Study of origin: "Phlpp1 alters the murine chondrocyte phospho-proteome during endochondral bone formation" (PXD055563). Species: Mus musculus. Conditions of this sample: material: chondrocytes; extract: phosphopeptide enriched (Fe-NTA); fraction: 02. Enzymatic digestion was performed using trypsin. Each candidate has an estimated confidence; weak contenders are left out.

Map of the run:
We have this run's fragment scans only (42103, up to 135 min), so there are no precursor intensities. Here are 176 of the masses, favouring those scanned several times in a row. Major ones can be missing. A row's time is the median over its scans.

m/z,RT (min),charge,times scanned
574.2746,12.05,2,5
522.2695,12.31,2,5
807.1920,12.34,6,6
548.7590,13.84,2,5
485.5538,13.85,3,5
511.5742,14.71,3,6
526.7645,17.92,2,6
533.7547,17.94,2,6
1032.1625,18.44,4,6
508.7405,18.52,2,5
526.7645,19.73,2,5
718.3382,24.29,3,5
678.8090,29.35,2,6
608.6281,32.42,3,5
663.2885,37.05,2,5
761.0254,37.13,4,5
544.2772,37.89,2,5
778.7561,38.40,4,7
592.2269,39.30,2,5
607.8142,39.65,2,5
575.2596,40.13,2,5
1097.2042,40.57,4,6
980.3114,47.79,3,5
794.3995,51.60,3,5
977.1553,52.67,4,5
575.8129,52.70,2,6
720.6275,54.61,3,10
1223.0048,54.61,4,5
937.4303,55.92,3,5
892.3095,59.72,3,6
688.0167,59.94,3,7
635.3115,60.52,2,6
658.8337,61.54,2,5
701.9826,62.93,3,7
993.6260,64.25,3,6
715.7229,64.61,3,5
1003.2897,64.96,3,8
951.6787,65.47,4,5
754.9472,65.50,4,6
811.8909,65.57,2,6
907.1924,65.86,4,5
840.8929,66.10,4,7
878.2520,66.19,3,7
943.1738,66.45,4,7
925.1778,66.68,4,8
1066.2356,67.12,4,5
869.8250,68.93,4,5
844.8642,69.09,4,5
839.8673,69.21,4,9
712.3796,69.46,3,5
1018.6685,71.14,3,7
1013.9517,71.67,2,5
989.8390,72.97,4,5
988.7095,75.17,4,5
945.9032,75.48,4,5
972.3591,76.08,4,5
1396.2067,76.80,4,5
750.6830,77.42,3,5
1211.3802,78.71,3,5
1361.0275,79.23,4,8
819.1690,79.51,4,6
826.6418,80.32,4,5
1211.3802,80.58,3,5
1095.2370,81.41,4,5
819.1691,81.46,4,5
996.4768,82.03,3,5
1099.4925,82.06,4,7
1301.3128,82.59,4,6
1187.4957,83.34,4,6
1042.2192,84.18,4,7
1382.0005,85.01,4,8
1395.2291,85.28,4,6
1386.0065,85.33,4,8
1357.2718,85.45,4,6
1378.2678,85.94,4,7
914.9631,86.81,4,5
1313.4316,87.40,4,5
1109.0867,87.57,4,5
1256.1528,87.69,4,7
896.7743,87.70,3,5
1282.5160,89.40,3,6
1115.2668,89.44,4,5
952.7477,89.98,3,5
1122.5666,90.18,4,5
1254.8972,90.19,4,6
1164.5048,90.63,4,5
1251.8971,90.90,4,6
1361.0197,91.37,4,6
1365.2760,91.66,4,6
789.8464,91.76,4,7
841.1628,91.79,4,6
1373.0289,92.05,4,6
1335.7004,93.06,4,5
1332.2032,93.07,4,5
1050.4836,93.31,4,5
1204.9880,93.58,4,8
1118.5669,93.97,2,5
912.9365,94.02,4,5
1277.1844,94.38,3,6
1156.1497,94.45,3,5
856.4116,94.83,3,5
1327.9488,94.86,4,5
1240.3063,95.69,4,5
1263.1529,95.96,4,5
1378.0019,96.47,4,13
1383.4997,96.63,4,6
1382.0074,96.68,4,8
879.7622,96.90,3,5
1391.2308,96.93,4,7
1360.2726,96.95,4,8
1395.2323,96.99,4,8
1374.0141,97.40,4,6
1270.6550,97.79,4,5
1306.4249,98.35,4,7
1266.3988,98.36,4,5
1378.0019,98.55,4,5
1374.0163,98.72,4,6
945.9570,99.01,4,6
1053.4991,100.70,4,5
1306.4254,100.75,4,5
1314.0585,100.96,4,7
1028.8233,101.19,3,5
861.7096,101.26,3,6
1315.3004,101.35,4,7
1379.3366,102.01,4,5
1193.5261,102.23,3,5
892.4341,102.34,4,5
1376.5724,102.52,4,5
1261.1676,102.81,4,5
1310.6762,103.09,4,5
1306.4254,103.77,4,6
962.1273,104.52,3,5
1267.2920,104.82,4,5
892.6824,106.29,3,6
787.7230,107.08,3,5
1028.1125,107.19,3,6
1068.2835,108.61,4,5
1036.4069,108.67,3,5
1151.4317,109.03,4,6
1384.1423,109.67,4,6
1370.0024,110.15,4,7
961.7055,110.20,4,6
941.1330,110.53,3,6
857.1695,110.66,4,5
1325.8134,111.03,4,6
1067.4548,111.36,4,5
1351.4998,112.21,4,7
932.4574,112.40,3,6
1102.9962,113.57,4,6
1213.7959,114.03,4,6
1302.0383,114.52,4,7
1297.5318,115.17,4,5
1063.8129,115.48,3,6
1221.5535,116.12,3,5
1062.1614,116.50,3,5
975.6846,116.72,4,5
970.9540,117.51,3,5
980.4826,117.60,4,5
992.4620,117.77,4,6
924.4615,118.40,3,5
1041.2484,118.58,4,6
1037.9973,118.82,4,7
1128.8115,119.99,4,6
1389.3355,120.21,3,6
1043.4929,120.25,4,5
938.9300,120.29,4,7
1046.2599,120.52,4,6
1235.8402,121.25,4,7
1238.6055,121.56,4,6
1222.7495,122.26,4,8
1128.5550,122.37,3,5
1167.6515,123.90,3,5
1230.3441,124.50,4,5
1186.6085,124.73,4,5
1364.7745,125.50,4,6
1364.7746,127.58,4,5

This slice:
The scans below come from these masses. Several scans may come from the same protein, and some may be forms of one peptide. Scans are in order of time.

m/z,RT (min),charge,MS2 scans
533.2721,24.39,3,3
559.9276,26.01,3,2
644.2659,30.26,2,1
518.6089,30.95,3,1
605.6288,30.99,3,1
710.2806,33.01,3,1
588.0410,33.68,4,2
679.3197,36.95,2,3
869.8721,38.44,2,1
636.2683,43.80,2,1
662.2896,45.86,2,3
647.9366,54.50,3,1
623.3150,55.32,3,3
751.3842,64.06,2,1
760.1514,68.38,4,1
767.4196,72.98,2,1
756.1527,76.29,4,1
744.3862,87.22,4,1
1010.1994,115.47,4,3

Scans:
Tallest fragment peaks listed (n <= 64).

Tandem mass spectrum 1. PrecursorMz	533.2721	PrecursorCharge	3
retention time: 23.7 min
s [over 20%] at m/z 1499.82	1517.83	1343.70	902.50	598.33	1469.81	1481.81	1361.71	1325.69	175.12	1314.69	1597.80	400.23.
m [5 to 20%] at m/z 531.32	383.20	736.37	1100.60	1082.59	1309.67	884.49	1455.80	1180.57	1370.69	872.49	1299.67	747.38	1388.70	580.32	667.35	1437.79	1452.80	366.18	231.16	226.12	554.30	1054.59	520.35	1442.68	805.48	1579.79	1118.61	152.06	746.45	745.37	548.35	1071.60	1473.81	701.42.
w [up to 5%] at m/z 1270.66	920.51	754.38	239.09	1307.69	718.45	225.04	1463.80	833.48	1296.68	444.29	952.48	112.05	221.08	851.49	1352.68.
Ions assigned: y1 +R = 175.12; y3 +PQ = 400.23; y5 +PT = 598.33; b1^2 +[+304.2071]-R = 231.16; b2 +S = 548.35; b4 +PT = 746.45; b5 +S = 833.48; y3-17 = 383.20; y5-18 = 580.32; y6-98 = 667.35; y7-98 = 754.38; y9-98 = 952.48; b2-17 = 531.32; b6-98 = 902.50; b8-98 = 1100.60; b8-18 = 1180.57; a2 = 520.35; a4 = 718.45; a5 = 805.48; precursor = 1597.80
ID: [+304.2071]-RSPTSS[+79.9663]PTPQR
Assignment confidence: secure, 98%
Other candidates: none
From: Isoform 4 of Dynamin-1 (Dnm1, P39053-4) (or a close relative)

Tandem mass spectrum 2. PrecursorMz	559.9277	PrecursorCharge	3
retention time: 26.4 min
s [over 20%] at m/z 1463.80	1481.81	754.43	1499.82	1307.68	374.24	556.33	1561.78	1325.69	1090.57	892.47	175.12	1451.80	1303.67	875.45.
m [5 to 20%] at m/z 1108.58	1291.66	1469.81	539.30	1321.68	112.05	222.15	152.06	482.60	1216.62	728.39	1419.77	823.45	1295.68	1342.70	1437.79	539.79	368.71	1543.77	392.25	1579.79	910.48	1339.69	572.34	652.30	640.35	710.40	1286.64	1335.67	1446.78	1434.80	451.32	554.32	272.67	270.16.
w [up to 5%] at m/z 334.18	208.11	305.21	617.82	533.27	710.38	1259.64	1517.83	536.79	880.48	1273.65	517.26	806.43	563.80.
Ions assigned: y1 +R = 175.12; y4 +PQR = 556.33; y6 +PT = 754.43; y4-17 = 539.30; y4-17^2 = 270.16; y5-17 = 640.35; y6-18^2 = 368.71; y7-98 = 823.45; y8-98 = 910.48; y10-98 = 1108.58; b3-98 = 572.34; b3-18 = 652.30; intact tag = 305.21
ID: [+304.2071]-S[+79.9663]PTSS[+79.9663]PTPQRR
Assignment confidence: probable, 90%
Other candidates: none
From: Isoform 4 of Dynamin-1 (Dnm1, P39053-4) (or a close relative)

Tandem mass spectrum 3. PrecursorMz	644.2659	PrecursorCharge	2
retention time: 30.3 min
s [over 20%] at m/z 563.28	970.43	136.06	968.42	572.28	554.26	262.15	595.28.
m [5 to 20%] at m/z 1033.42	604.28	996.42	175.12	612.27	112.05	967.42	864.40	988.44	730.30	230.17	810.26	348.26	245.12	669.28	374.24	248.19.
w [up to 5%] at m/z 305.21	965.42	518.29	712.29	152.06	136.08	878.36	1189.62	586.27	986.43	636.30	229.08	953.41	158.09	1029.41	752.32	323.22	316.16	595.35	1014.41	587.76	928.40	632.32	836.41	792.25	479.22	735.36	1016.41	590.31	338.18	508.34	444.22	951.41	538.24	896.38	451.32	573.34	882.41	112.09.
Ions assigned: y1 +R = 175.12; y2 +S = 262.15; y4 +YE = 554.26; y5 +D = 669.28; y1-17 = 158.09; y2-17 = 245.12; y6-64 = 752.32; b3-98 = 636.30; b5-98 = 928.40; a1 = 444.22; precursor-98^2 = 595.28; precursor-64^2 = 612.27; imm. R-17 = 112.09; imm. Y = 136.08; intact tag = 305.21
ID: [+304.2071]-S[+79.9663]M[+15.9949]DYESR
Assignment confidence: secure, 99%
Other candidates: none
From: Paternally-expressed gene 3 protein (Peg3, Q3URU2)

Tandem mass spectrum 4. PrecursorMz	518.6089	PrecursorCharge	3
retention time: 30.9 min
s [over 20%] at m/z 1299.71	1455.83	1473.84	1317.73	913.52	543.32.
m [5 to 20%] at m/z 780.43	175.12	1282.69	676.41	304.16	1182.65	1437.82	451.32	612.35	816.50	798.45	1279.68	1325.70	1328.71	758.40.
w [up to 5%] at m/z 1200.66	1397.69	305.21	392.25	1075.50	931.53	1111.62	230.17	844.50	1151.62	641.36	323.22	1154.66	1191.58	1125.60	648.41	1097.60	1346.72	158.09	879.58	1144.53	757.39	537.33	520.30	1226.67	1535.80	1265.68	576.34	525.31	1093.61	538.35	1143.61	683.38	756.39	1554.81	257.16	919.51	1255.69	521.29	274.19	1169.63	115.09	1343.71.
Ions assigned: y1 +R = 175.12; y2 +V = 274.19; y5 +PTA = 543.32; b1 +[+304.2071]-S = 392.25; b2 +Q = 520.30; b3 +R = 676.41; b5 +PA = 844.50; y1-17 = 158.09; y2-17 = 257.16; y5-18 = 525.31; y6-98 = 612.35; y7-98 = 683.38; y8-98 = 780.43; b6-98 = 913.52; b8-98 = 1111.62; b8-18 = 1191.58; b9-98 = 1182.65; b10-98^2 = 641.36; a3 = 648.41; a5 = 816.50; intact tag = 305.21
ID: [+304.2071]-SQRPAS[+79.9663]PTAVR
Assignment confidence: secure, 98%
Other candidates: none
From: Plakophilin-4 (Pkp4, Q68FH0)

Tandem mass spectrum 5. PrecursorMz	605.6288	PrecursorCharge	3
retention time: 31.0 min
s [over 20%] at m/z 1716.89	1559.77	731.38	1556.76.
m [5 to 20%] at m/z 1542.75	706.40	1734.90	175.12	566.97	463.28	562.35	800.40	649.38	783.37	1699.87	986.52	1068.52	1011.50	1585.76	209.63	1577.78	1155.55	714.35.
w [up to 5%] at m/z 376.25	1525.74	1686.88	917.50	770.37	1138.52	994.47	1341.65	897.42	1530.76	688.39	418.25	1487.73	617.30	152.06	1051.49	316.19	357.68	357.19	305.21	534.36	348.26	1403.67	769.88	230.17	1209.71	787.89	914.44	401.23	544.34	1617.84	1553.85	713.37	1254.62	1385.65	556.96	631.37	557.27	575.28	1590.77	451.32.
Ions assigned: y1 +R = 175.12; y3 +SR = 418.25; y3^2 = 209.63; y6 +PSE = 731.38; b1 +[+304.2071]-A = 376.25; b2 +S = 463.28; b3 +V = 562.35; b4 +S = 649.38; b5 +G = 706.40; b7 +PN = 917.50; y3-17 = 401.23; y5-17 = 617.30; y6-18 = 713.37; y6-17 = 714.35; y6-18^2 = 357.19; y6-17^2 = 357.68; y7-98 = 800.40; y8-98 = 914.44; y9-98 = 1011.50; y10-98 = 1068.52; y11-98 = 1155.55; y12-98 = 1254.62; y13-98 = 1341.65; b3-18 = 544.34; b4-18 = 631.37; b5-18 = 688.39; b8-98 = 986.52; a1 = 348.26; a3 = 534.36; internal PSESR = 557.27; intact tag = 305.21
ID: [+304.2071]-ASVSGPNS[+79.9663]PSESRR
Assignment confidence: secure, 99%
Other candidates: none
From: Probable E3 ubiquitin-protein ligase MID2 (Mid2, Q9QUS6)

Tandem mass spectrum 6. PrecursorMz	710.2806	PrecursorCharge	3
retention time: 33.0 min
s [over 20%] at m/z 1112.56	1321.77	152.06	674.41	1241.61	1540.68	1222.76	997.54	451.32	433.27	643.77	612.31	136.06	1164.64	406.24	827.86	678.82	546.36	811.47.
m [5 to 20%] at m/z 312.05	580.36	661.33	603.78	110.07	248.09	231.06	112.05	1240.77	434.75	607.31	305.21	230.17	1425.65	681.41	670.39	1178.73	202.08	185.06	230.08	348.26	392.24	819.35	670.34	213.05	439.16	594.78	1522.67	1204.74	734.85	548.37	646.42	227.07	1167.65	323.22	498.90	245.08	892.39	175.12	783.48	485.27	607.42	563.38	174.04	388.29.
Ions assigned: y2 +DN = 248.09; b1 +[+304.2071]-Q = 433.27; b2 +L = 546.36; b3 +Q = 674.41; b4 +H = 811.47; b4^2 = 406.24; b5^2 +G = 434.75; b6 +E = 997.54; b7 +D = 1112.56; b8 +E = 1241.61; b9^2 +D = 678.82; y2-18 = 230.08; y2-17 = 231.06; b8-18^2 = 612.31; b10-98 = 1425.65; b11-98 = 1540.68; b12-98^2 = 827.86; b13-98^2 = 892.39; a3 = 646.42; a4 = 783.48; internal ED-18 = 227.07; internal ED = 245.08; internal HGED = 439.16; imm. H = 110.07; intact tag = 305.21
ID: [+304.2071]-QLQHGEDEDS[+79.9663]DNEDN
Assignment confidence: secure, 99%
Other candidates: none
From: Myb-binding protein 1A (Mybbp1a, Q7TPV4)

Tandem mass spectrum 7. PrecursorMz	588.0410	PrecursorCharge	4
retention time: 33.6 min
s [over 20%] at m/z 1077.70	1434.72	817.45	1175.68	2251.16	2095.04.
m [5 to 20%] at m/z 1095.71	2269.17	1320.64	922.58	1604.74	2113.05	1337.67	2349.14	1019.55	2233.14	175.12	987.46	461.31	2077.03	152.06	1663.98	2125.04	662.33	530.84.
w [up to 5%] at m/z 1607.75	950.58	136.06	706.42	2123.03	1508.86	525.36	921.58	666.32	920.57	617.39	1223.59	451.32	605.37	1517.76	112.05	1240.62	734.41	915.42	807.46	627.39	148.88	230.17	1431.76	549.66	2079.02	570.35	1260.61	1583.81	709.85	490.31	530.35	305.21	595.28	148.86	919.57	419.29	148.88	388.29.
Ions assigned: y1 +R = 175.12; y5 = 595.28; y6 +A = 666.32; y9 +PSH = 987.46; y11 +PR = 1240.62; y12 +P = 1337.67; y13 +P = 1434.72; b3 +[+304.2071]-SGR = 605.37; b4 +E = 734.41; b5 +T[+79.9663] = 915.42; y11-17 = 1223.59; y12-17 = 1320.64; y14-98 = 1517.76; b5-98 = 817.45; a4 = 706.42; precursor = 2349.14; intact tag = 305.21
ID: [+304.2071]-SGRET[+79.9663]PPPRPSHAFGSER
Assignment confidence: secure, 99%
Other candidates: none
From: Paternally-expressed gene 3 protein (Peg3, Q3URU2)

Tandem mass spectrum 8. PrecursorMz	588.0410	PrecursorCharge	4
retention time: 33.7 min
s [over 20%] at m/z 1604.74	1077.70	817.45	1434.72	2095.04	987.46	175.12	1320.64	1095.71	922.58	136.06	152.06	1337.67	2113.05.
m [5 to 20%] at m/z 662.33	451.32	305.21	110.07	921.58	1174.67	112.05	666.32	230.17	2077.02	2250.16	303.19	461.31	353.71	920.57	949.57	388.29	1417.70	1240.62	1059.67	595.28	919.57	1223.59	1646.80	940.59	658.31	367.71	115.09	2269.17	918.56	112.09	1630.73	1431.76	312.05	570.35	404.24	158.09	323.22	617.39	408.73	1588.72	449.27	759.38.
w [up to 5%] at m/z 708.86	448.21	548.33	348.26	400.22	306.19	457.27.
The same precursor as scan 7 and at about the same time. The peaks in common include scan 7's y1, y5, y6, y9, y11, y12 and y13.
Ions assigned: y1 +R = 175.12; y4 +GSE = 448.21; y5 +F = 595.28; y6 +A = 666.32; y9 +PSH = 987.46; y11 +PR = 1240.62; y12 +P = 1337.67; y13 +P = 1434.72; b2 +[+304.2071]-SG = 449.27; b3^2 +R = 303.19; b4^2 +E = 367.71; y1-17 = 158.09; y11-17 = 1223.59; y12-17 = 1320.64; y13-17 = 1417.70; y13-18^2 = 708.86; y14-98^2 = 759.38; y15-98 = 1646.80; b5-98 = 817.45; imm. H = 110.07; imm. R-17 = 112.09; intact tag = 305.21
ID: [+304.2071]-SGRET[+79.9663]PPPRPSHAFGSER
Assignment confidence: secure, 99%
Other candidates: none
From: Paternally-expressed gene 3 protein (Peg3, Q3URU2)

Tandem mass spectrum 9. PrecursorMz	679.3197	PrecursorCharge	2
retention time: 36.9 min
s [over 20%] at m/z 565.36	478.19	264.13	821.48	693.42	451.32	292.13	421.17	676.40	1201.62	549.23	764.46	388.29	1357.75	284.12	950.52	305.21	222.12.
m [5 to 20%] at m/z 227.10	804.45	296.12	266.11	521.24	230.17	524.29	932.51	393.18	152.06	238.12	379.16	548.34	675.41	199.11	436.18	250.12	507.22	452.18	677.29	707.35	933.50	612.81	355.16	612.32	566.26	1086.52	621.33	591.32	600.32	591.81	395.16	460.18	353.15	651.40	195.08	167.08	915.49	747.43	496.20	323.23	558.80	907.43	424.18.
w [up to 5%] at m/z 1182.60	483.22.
Ions assigned: y1 +K[+304.2071] = 451.32; y2 +N = 565.36; y3 +Q = 693.42; y4 +A = 764.46; y5 +G = 821.48; y6 +E = 950.52; y7^2 +P = 524.29; y2-17 = 548.34; y3-18 = 675.41; y3-17 = 676.40; y4-17 = 747.43; y5-17 = 804.45; y6-18 = 932.51; y6-17 = 933.50; y8-98^2 = 558.80; b5-98 = 496.20; internal PEG-18 = 266.11; internal PEG = 284.12; internal PEGA = 355.16; internal PEGAQ = 483.22; intact tag = 305.21
ID: [+42.0106]-TS[+79.9663]PEGAQNK[+304.2071]
Assignment confidence: secure, 98%
Other candidates: none
From: Leucine-rich repeat flightless-interacting protein 1 (Lrrfip1, Q3UZ39)

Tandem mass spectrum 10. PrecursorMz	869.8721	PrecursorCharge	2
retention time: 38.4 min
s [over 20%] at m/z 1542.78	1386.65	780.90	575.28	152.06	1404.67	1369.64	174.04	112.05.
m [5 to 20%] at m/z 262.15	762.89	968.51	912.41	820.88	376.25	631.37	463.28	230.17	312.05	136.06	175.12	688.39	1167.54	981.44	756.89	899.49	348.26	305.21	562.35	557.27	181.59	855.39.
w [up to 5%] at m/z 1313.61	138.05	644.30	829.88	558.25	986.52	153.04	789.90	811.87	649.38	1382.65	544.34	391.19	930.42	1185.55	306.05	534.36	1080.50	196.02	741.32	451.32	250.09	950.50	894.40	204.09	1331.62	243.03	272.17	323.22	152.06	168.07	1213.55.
Compared with scan 5, the neutral mass is about 76.13 Da lighter. The peaks in common include scan 5's b1, b2, b3 and y1.
Ions assigned: y1 +R = 175.12; y2 +S = 262.15; y3 +E = 391.19; y5 +PS = 575.28; b1 +[+304.2071]-A = 376.25; b2 +S = 463.28; b3 +V = 562.35; y5-18 = 557.27; y5-17 = 558.25; y6-98 = 644.30; y8-98 = 855.39; y9-98 = 912.41; b3-18 = 544.34; b4-98 = 631.37; b5-98 = 688.39; b7-98 = 899.49; a1 = 348.26; a3 = 534.36; precursor-98^2 = 820.88; intact tag = 305.21
ID: [+304.2071]-ASVS[+79.9663]GPNS[+79.9663]PSESR
Assignment confidence: secure, 98%
Other candidates: none
From: Probable E3 ubiquitin-protein ligase MID2 (Mid2, Q9QUS6)

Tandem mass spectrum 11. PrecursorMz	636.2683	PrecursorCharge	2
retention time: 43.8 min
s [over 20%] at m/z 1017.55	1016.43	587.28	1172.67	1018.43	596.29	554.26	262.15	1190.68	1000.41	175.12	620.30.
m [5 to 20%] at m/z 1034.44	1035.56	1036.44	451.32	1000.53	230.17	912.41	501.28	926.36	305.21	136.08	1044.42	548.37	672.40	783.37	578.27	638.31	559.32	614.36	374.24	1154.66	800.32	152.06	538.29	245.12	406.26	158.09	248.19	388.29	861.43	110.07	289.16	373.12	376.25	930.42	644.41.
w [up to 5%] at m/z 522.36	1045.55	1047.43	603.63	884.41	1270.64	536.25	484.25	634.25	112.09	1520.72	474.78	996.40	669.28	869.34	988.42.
Compared with scan 3, the neutral mass is about 16.00 Da lighter. Shared peaks include scan 3's y1, y2, y4 and y5.
Ions assigned: y1 +R = 175.12; y2 +S = 262.15; y4 +YE = 554.26; y5 +D = 669.28; y6 +M = 800.32; y1-17 = 158.09; y2-17 = 245.12; y4-18 = 536.25; b3-98 = 620.30; b4-98 = 783.37; b5-98 = 912.41; precursor-98^2 = 587.28; imm. R-17 = 112.09; imm. Y = 136.08; intact tag = 305.21
ID: [+304.2071]-S[+79.9663]MDYESR
Assignment confidence: secure, 99%
Other candidates: none
From: Paternally-expressed gene 3 protein (Peg3, Q3URU2)

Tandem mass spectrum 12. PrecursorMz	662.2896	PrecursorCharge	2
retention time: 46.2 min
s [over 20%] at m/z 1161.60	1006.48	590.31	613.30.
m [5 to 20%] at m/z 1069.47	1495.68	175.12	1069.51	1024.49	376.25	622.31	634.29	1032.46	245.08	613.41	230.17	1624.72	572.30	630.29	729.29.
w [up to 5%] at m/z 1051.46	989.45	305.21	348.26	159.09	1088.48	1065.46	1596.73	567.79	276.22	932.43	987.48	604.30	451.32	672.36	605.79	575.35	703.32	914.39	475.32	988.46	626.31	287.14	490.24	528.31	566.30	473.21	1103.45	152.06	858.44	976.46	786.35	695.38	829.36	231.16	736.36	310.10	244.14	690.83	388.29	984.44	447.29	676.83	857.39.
Ions assigned: y1 +R = 175.12; y3 +WE = 490.24; y5 +GS = 634.29; b1 +[+304.2071]-A = 376.25; y2-17 = 287.14; y3-17 = 473.21; y6-98 = 703.32; b4-18 = 729.29; b5-98 = 736.36; a1 = 348.26; precursor-98^2 = 613.30; precursor-64^2 = 630.29; imm. W = 159.09; intact tag = 305.21
ID: [+304.2071]-AM[+15.9949]S[+79.9663]GSWER
Assignment confidence: probable, 95%
Other candidates: none
From: Reticulophagy regulator 3 (Retreg3, Q9CQV4)

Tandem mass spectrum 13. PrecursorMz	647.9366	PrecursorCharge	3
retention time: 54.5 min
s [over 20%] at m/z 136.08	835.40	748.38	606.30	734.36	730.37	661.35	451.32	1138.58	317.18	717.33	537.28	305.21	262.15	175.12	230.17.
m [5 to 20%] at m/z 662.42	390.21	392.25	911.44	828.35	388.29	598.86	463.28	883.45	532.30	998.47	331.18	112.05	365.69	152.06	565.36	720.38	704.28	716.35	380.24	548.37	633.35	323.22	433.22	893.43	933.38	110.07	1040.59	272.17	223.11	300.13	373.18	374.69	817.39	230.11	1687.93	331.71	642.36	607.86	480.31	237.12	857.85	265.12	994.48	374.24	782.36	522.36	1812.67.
Ions assigned: y1 +R = 175.12; y2 +S = 262.15; y3 +Q = 390.21; y4 +F = 537.28; y5 +S[+79.9663] = 704.28; y7 +TQ = 933.38; b1 +[+304.2071]-S = 392.25; b2 +A = 463.28; y3-17 = 373.18; y5-98 = 606.30; y6-98 = 734.36; y7-98 = 835.40; y8-98 = 998.47; b3-98 = 532.30; b4-98 = 661.35; b5-98 = 748.38; b5-18 = 828.35; b6-98 = 911.44; internal TQ = 230.11; internal YT-28 = 237.12; internal YT = 265.12; imm. Y = 136.08; intact tag = 305.21
ID: [+304.2071]-SAS[+79.9663]ESYTQS[+79.9663]FQSR
Assignment confidence: secure, 99%
Other candidates: none
From: Phosphatidylinositol 4-kinase type 2-alpha (Pi4k2a, Q2TBE6)

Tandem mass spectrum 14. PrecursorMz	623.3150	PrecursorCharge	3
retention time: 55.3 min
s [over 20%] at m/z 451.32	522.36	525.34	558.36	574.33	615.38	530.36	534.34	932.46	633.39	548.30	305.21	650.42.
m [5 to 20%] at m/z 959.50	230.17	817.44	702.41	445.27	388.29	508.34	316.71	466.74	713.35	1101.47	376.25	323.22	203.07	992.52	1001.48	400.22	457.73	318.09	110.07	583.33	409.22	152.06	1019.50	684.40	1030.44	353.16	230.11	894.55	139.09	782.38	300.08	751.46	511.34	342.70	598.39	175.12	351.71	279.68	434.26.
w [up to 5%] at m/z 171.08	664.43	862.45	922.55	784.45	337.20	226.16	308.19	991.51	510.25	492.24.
Ions assigned: y1 +K[+304.2071] = 451.32; y1^2 = 226.16; y2 +A = 522.36; y3 +Q = 650.42; y4 +T = 751.46; b1 +[+304.2071]-A = 376.25; b4 +S[+79.9663]LG = 713.35; b7 +SDD = 1030.44; y3-17 = 633.39; b2-98 = 445.27; b3-98 = 558.36; b4-98 = 615.38; b5-98 = 702.41; b5-18 = 782.38; b6-98 = 817.44; b7-98 = 932.46; b8-98 = 1019.50; internal SD = 203.07; internal TQ = 230.11; internal SDD-18 = 300.08; internal SDD = 318.09; intact tag = 305.21
ID: [+304.2071]-AS[+79.9663]LGSDDSTQAK[+304.2071]
Assignment confidence: secure, 99%
Other candidates: none
From: Adenylate cyclase type 9 (Adcy9, P51830)

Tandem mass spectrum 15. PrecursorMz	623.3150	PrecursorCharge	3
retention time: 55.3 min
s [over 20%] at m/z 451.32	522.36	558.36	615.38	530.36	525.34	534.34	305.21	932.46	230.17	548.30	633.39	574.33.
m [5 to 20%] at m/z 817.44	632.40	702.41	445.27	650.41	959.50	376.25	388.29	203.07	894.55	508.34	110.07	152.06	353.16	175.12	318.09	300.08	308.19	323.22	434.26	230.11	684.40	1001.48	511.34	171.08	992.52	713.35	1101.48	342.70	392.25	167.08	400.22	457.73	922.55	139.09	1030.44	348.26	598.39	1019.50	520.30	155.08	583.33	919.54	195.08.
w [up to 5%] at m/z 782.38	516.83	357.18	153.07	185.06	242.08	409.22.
Same precursor as scan 14 and at about the same time. The peaks in common include that scan's b1, b4, b7, y1, y2 and y3.
Ions assigned: y1 +K[+304.2071] = 451.32; y2 +A = 522.36; y3 +Q = 650.41; b1 +[+304.2071]-A = 376.25; b4 +S[+79.9663]LG = 713.35; b7 +SDD = 1030.44; y3-18 = 632.40; y3-17 = 633.39; b2-98 = 445.27; b3-98 = 558.36; b4-98 = 615.38; b5-98 = 702.41; b5-18 = 782.38; b6-98 = 817.44; b7-98 = 932.46; b8-98 = 1019.50; a1 = 348.26; internal SD-18 = 185.06; internal SD = 203.07; internal TQ = 230.11; internal SDD-18 = 300.08; internal SDD = 318.09; intact tag = 305.21
ID: [+304.2071]-AS[+79.9663]LGSDDSTQAK[+304.2071]
Assignment confidence: secure, 99%
Other candidates: none
From: Adenylate cyclase type 9 (Adcy9, P51830)

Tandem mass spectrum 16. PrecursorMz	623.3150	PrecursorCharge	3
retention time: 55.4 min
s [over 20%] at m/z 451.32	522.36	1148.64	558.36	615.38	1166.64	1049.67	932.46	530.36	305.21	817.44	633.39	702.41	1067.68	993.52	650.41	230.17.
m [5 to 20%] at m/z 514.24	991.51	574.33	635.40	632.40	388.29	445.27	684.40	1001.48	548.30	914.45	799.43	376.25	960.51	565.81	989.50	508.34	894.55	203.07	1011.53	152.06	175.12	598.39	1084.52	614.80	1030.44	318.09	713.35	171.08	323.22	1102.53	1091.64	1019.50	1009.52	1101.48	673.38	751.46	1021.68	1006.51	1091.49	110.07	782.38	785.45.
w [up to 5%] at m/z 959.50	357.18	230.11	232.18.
The same precursor as scan 14 and at about the same time. Recurring here: that scan's b1, b4, b7, y1, y2, y3 and y4.
Ions assigned: y1 +K[+304.2071] = 451.32; y2 +A = 522.36; y3 +Q = 650.41; y4 +T = 751.46; b1 +[+304.2071]-A = 376.25; b4 +S[+79.9663]LG = 713.35; b7 +SDD = 1030.44; y3-18 = 632.40; y3-17 = 633.39; b2-98 = 445.27; b3-98 = 558.36; b4-98 = 615.38; b5-98 = 702.41; b5-18 = 782.38; b6-98 = 817.44; b7-98 = 932.46; b8-98 = 1019.50; internal SD = 203.07; internal TQ = 230.11; internal SDD = 318.09; intact tag = 305.21
ID: [+304.2071]-AS[+79.9663]LGSDDSTQAK[+304.2071]
Assignment confidence: secure, 99%
Other candidates: none
From: Adenylate cyclase type 9 (Adcy9, P51830)

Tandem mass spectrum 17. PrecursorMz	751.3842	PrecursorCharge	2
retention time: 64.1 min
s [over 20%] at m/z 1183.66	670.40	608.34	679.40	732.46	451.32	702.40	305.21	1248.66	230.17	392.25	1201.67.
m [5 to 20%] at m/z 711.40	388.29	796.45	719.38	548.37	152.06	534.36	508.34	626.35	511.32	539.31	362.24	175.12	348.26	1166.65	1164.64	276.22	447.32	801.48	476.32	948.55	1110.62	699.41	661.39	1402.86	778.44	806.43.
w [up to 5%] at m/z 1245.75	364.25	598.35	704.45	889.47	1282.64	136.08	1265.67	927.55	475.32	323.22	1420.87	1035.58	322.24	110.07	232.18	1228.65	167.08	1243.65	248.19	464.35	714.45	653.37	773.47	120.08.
Ions assigned: y1 +K[+304.2071] = 451.32; y2 +M[+15.9949] = 598.35; y4 +PT = 796.45; b1 +[+304.2071]-S = 392.25; b2 +F = 539.31; y2-64 = 534.36; y4-64 = 732.46; y4-18 = 778.44; b3-98 = 608.34; b5-98 = 806.43; a1 = 364.25; a2 = 511.32; precursor-98^2 = 702.40; precursor-64^2 = 719.38; imm. F = 120.08; intact tag = 305.21
ID: [+304.2071]-SFS[+79.9663]PTM[+15.9949]K[+304.2071]
Assignment confidence: secure, 99%
Other candidates: none
From: Protein strawberry notch homolog 1 (Sbno1, Q689Z5)

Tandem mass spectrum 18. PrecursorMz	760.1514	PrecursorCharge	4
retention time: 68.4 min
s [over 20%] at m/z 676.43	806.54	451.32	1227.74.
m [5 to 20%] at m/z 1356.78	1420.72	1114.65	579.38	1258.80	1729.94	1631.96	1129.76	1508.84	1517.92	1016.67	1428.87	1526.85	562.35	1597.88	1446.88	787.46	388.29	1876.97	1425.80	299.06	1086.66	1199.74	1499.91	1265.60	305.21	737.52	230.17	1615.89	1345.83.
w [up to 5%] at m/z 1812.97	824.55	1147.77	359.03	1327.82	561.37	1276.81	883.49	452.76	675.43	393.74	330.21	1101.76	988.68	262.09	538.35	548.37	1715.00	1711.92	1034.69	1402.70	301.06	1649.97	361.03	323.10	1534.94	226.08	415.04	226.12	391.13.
Ions assigned: y1 +K[+304.2071] = 451.32; y2 +Q = 579.38; y3 +P = 676.43; b1 +[+304.2071]-K[+304.2071] = 737.52; b2^2 +S[+79.9663] = 452.76; b4 +PL = 1114.65; b5 +I = 1227.74; b6 +E = 1356.78; b9 +STA = 1615.89; b10 +N = 1729.94; b11 +M[+15.9949] = 1876.97; y2-18 = 561.37; y2-17 = 562.35; y3-17^2 = 330.21; y4-17 = 787.46; b2-98 = 806.54; b4-98 = 1016.67; b5-98 = 1129.76; b6-98 = 1258.80; b7-98 = 1345.83; b7-18 = 1425.80; b8-98 = 1446.88; b8-18 = 1526.85; b9-98 = 1517.92; b9-18 = 1597.88; b10-98 = 1631.96; b10-18 = 1711.92; b11-64 = 1812.97; a4 = 1086.66; a5 = 1199.74; internal QP = 226.12; internal NM[+15.9949] = 262.09; internal NM[+15.9949]E = 391.13; intact tag = 305.21
ID: [+304.2071]-K[+304.2071]S[+79.9663]PLIESTANM[+15.9949]ENNQPQK[+304.2071]
Assignment confidence: secure, 98%
Other candidates: none
From: Protein phosphatase 1 regulatory subunit 12A (Ppp1r12a, Q9DBR7)

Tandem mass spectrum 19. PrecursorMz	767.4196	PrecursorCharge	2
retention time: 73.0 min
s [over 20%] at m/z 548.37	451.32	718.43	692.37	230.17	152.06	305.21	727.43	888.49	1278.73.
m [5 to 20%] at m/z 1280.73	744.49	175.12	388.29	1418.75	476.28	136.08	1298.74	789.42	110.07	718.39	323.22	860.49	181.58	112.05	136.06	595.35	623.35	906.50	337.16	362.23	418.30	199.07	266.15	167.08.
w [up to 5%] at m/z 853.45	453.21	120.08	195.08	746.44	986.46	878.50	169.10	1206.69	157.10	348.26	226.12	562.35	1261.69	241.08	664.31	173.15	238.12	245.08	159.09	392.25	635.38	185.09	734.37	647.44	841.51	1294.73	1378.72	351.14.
Ions assigned: y1 +K[+304.2071] = 451.32; y2 +P = 548.37; y3 +V = 647.44; y4 +P = 744.49; b1 +[+304.2071]-G = 362.23; b2 +N = 476.28; b3 +F = 623.35; b6 +S[+79.9663]PV = 986.46; b4-98 = 692.37; b5-98 = 789.42; b6-98 = 888.49; a3 = 595.35; precursor-98^2 = 718.43; imm. F = 120.08; intact tag = 305.21
ID: [+304.2071]-GNFS[+79.9663]PVPK[+304.2071]
Assignment confidence: secure, 99%
Other candidates: none
From: Rab GTPase-activating protein 1-like (Rabgap1l, A6H6A9)

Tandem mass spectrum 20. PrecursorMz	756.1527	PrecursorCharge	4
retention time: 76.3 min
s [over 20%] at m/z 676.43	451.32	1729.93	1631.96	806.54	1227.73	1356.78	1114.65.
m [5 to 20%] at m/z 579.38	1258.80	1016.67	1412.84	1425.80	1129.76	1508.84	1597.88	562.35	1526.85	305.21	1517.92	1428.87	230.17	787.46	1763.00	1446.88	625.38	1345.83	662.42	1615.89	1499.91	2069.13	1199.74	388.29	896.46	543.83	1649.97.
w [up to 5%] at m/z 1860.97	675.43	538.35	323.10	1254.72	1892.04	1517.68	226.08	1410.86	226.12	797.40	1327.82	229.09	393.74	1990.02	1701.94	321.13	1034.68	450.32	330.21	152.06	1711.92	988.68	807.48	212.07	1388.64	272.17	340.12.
Relative to scan 18, this peptide measures about 15.99 Da lighter. Recurring here: that scan's b4, b5, b6, b9, b10, y1, y2 and y3. Shifted by that mass: scan 18's b11 to 1860.97.
Ions assigned: y1 +K[+304.2071] = 451.32; y2 +Q = 579.38; y3 +P = 676.43; b4 = 1114.65; b5 +I = 1227.73; b6 +E = 1356.78; b9 +STA = 1615.89; b10 +N = 1729.93; b11 +M = 1860.97; b12 +E = 1990.02; y2-17 = 562.35; y3-17^2 = 330.21; y4-17 = 787.46; b2-98 = 806.54; b4-98 = 1016.67; b5-98 = 1129.76; b6-98 = 1258.80; b7-98 = 1345.83; b7-18 = 1425.80; b8-98 = 1446.88; b8-18 = 1526.85; b9-98 = 1517.92; b9-18 = 1597.88; b10-98 = 1631.96; b10-18 = 1711.92; b11-98 = 1763.00; b12-98 = 1892.04; a5 = 1199.74; a10 = 1701.94; internal QP = 226.12; internal NN = 229.09; intact tag = 305.21
ID: [+304.2071]-K[+304.2071]S[+79.9663]PLIESTANMENNQPQK[+304.2071]
Assignment confidence: secure, 99%
Other candidates: none
From: Protein phosphatase 1 regulatory subunit 12A (Ppp1r12a, Q9DBR7)

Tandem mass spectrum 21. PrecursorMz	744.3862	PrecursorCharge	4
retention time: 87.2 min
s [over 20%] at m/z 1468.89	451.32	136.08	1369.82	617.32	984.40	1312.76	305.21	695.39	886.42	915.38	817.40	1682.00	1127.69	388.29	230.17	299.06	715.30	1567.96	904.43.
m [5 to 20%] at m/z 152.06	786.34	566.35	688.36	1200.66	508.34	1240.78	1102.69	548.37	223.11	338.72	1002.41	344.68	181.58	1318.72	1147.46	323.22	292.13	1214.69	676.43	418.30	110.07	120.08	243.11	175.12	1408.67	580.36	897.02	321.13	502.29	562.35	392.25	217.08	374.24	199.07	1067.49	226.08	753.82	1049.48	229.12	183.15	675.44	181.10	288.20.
Ions assigned: y1 +K[+304.2071] = 451.32; y2 +D = 566.35; y3 +E = 695.39; y4 +K[+304.2071] = 1127.69; y5 +L = 1240.78; y6 +E = 1369.82; y7 +V = 1468.89; y8 +V = 1567.96; y9 +N = 1682.00; b3 +[+304.2071]-S[+79.9663]QD = 715.30; b4 +A = 786.34; b5 +E = 915.38; b6 +S = 1002.41; y10-17^2 = 897.02; b2-98 = 502.29; b3-98 = 617.32; b4-98 = 688.36; b5-98 = 817.40; b6-98 = 904.43; b6-18 = 984.40; b7-98 = 1067.49; b7-18 = 1147.46; b10-98 = 1408.67; internal ES-18 = 199.07; internal ES = 217.08; internal VE = 229.12; internal QN = 243.11; internal YQ = 292.13; internal K[+304.2071]E = 562.35; internal ELK[+304.2071] = 675.44; imm. Y = 136.08; intact tag = 305.21
ID: [+304.2071]-S[+79.9663]QDAESYQNVVELK[+304.2071]EDK[+304.2071]
Assignment confidence: secure, 99%
Other candidates: none
From: Paternally-expressed gene 3 protein (Peg3, Q3URU2)

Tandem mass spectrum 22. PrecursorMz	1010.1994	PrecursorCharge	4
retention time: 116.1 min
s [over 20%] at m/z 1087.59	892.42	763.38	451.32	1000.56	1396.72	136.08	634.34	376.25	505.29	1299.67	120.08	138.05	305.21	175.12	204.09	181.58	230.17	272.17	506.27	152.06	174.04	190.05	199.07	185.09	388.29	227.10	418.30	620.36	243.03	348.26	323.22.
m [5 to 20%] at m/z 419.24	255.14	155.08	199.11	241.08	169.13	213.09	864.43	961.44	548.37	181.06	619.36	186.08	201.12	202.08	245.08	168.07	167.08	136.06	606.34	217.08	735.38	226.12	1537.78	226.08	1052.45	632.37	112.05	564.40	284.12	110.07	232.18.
Ions assigned: y1 +R = 175.12; y2 +P = 272.17; y3 +F = 419.24; y4 +S = 506.27; y5 +L = 619.36; y9 = 1000.56; y10 +S = 1087.59; y12 +PD = 1299.67; y13 +P = 1396.72; b1 +[+304.2071]-A = 376.25; b2 +E = 505.29; b3 +E = 634.34; b4 +E = 763.38; b5 +E = 892.42; b6 +C[+57.0215] = 1052.45; y2-17 = 255.14; a1 = 348.26; a3 = 606.34; a4 = 735.38; a5 = 864.43; internal PG = 155.08; internal SP-18 = 167.08; internal SP = 185.09; internal TP = 199.11; internal LS = 201.12; internal PD = 213.09; imm. F = 120.08; imm. Y = 136.08; intact tag = 305.21
ID: [+304.2071]-AEEEEC[+57.0215]ENDGVGGS[+79.9663]LLC[+57.0215]SYGTPPDSPGNLLSFPR
Assignment confidence: outside chance, 30%
Other candidates: [+304.2071]-AEEEEC[+57.0215]ENDGVGGSLLC[+57.0215]SYGT[+79.9663]PPDSPGNLLSFPR - outside chance, 30%; [+304.2071]-AEEEEC[+57.0215]ENDGVGGSLLC[+57.0215]S[+79.9663]YGTPPDSPGNLLSFPR - outside chance, 20%; [+304.2071]-AEEEEC[+57.0215]ENDGVGGSLLC[+57.0215]SY[+79.9663]GTPPDSPGNLLSFPR - outside chance, 10%
Positional isomers that this scan does not fully resolve.
From: Phosphatidylinositol 5-phosphate 4-kinase type-2 beta (Pip4k2b, Q80XI4)

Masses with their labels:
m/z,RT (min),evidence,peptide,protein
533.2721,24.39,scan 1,[+304.2071]-RSPTSS[+79.9663]PTPQR,Dnm1 (or a close relative)
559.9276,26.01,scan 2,[+304.2071]-S[+79.9663]PTSS[+79.9663]PTPQRR,Dnm1 (or a close relative)
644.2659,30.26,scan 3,[+304.2071]-S[+79.9663]M[+15.9949]DYESR,Peg3
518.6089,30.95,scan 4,[+304.2071]-SQRPAS[+79.9663]PTAVR,Pkp4
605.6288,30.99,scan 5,[+304.2071]-ASVSGPNS[+79.9663]PSESRR,Mid2
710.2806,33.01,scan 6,[+304.2071]-QLQHGEDEDS[+79.9663]DNEDN,Mybbp1a
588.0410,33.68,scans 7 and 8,[+304.2071]-SGRET[+79.9663]PPPRPSHAFGSER,Peg3
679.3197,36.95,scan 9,[+42.0106]-TS[+79.9663]PEGAQNK[+304.2071],Lrrfip1
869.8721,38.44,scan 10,[+304.2071]-ASVS[+79.9663]GPNS[+79.9663]PSESR,Mid2
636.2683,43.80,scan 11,[+304.2071]-S[+79.9663]MDYESR,Peg3
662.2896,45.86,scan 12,[+304.2071]-AM[+15.9949]S[+79.9663]GSWER,Retreg3
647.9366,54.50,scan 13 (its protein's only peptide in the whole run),[+304.2071]-SAS[+79.9663]ESYTQS[+79.9663]FQSR,Pi4k2a (rests on one peptide)
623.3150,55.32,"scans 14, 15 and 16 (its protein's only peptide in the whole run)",[+304.2071]-AS[+79.9663]LGSDDSTQAK[+304.2071],Adcy9 (rests on one peptide)
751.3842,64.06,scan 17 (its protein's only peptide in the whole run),[+304.2071]-SFS[+79.9663]PTM[+15.9949]K[+304.2071],Sbno1 (rests on one peptide)
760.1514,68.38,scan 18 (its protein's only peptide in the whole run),[+304.2071]-K[+304.2071]S[+79.9663]PLIESTANM[+15.9949]ENNQPQK[+304.2071],Ppp1r12a (rests on one peptide)
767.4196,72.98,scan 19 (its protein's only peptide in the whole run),[+304.2071]-GNFS[+79.9663]PVPK[+304.2071],Rabgap1l (rests on one peptide)
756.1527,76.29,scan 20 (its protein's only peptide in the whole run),[+304.2071]-K[+304.2071]S[+79.9663]PLIESTANMENNQPQK[+304.2071],Ppp1r12a (rests on one peptide)
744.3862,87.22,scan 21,[+304.2071]-S[+79.9663]QDAESYQNVVELK[+304.2071]EDK[+304.2071],Peg3
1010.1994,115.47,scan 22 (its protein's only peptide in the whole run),[+304.2071]-AEEEEC[+57.0215]ENDGVGGS[+79.9663]LLC[+57.0215]SYGTPPDSPGNLLSFPR (site uncertain),Pip4k2b (rests on one peptide)

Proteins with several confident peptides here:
- Scans 1 and 2: 2 peptides of Isoform 4 of Dynamin-1 (Dnm1, P39053-4). These scans cover residues 773-784 of its 864 residues. Each could also come from a close relative.
- Scans 3, 7, 8, 11 and 21: 3 peptides of Paternally-expressed gene 3 protein (Peg3, Q3URU2). These scans cover residues 21-38 and 90-113 of its 1571 residues.
- Scans 5 and 10: 2 peptides of Probable E3 ubiquitin-protein ligase MID2 (Mid2, Q9QUS6). These scans cover residues 109-122 of its 705 residues.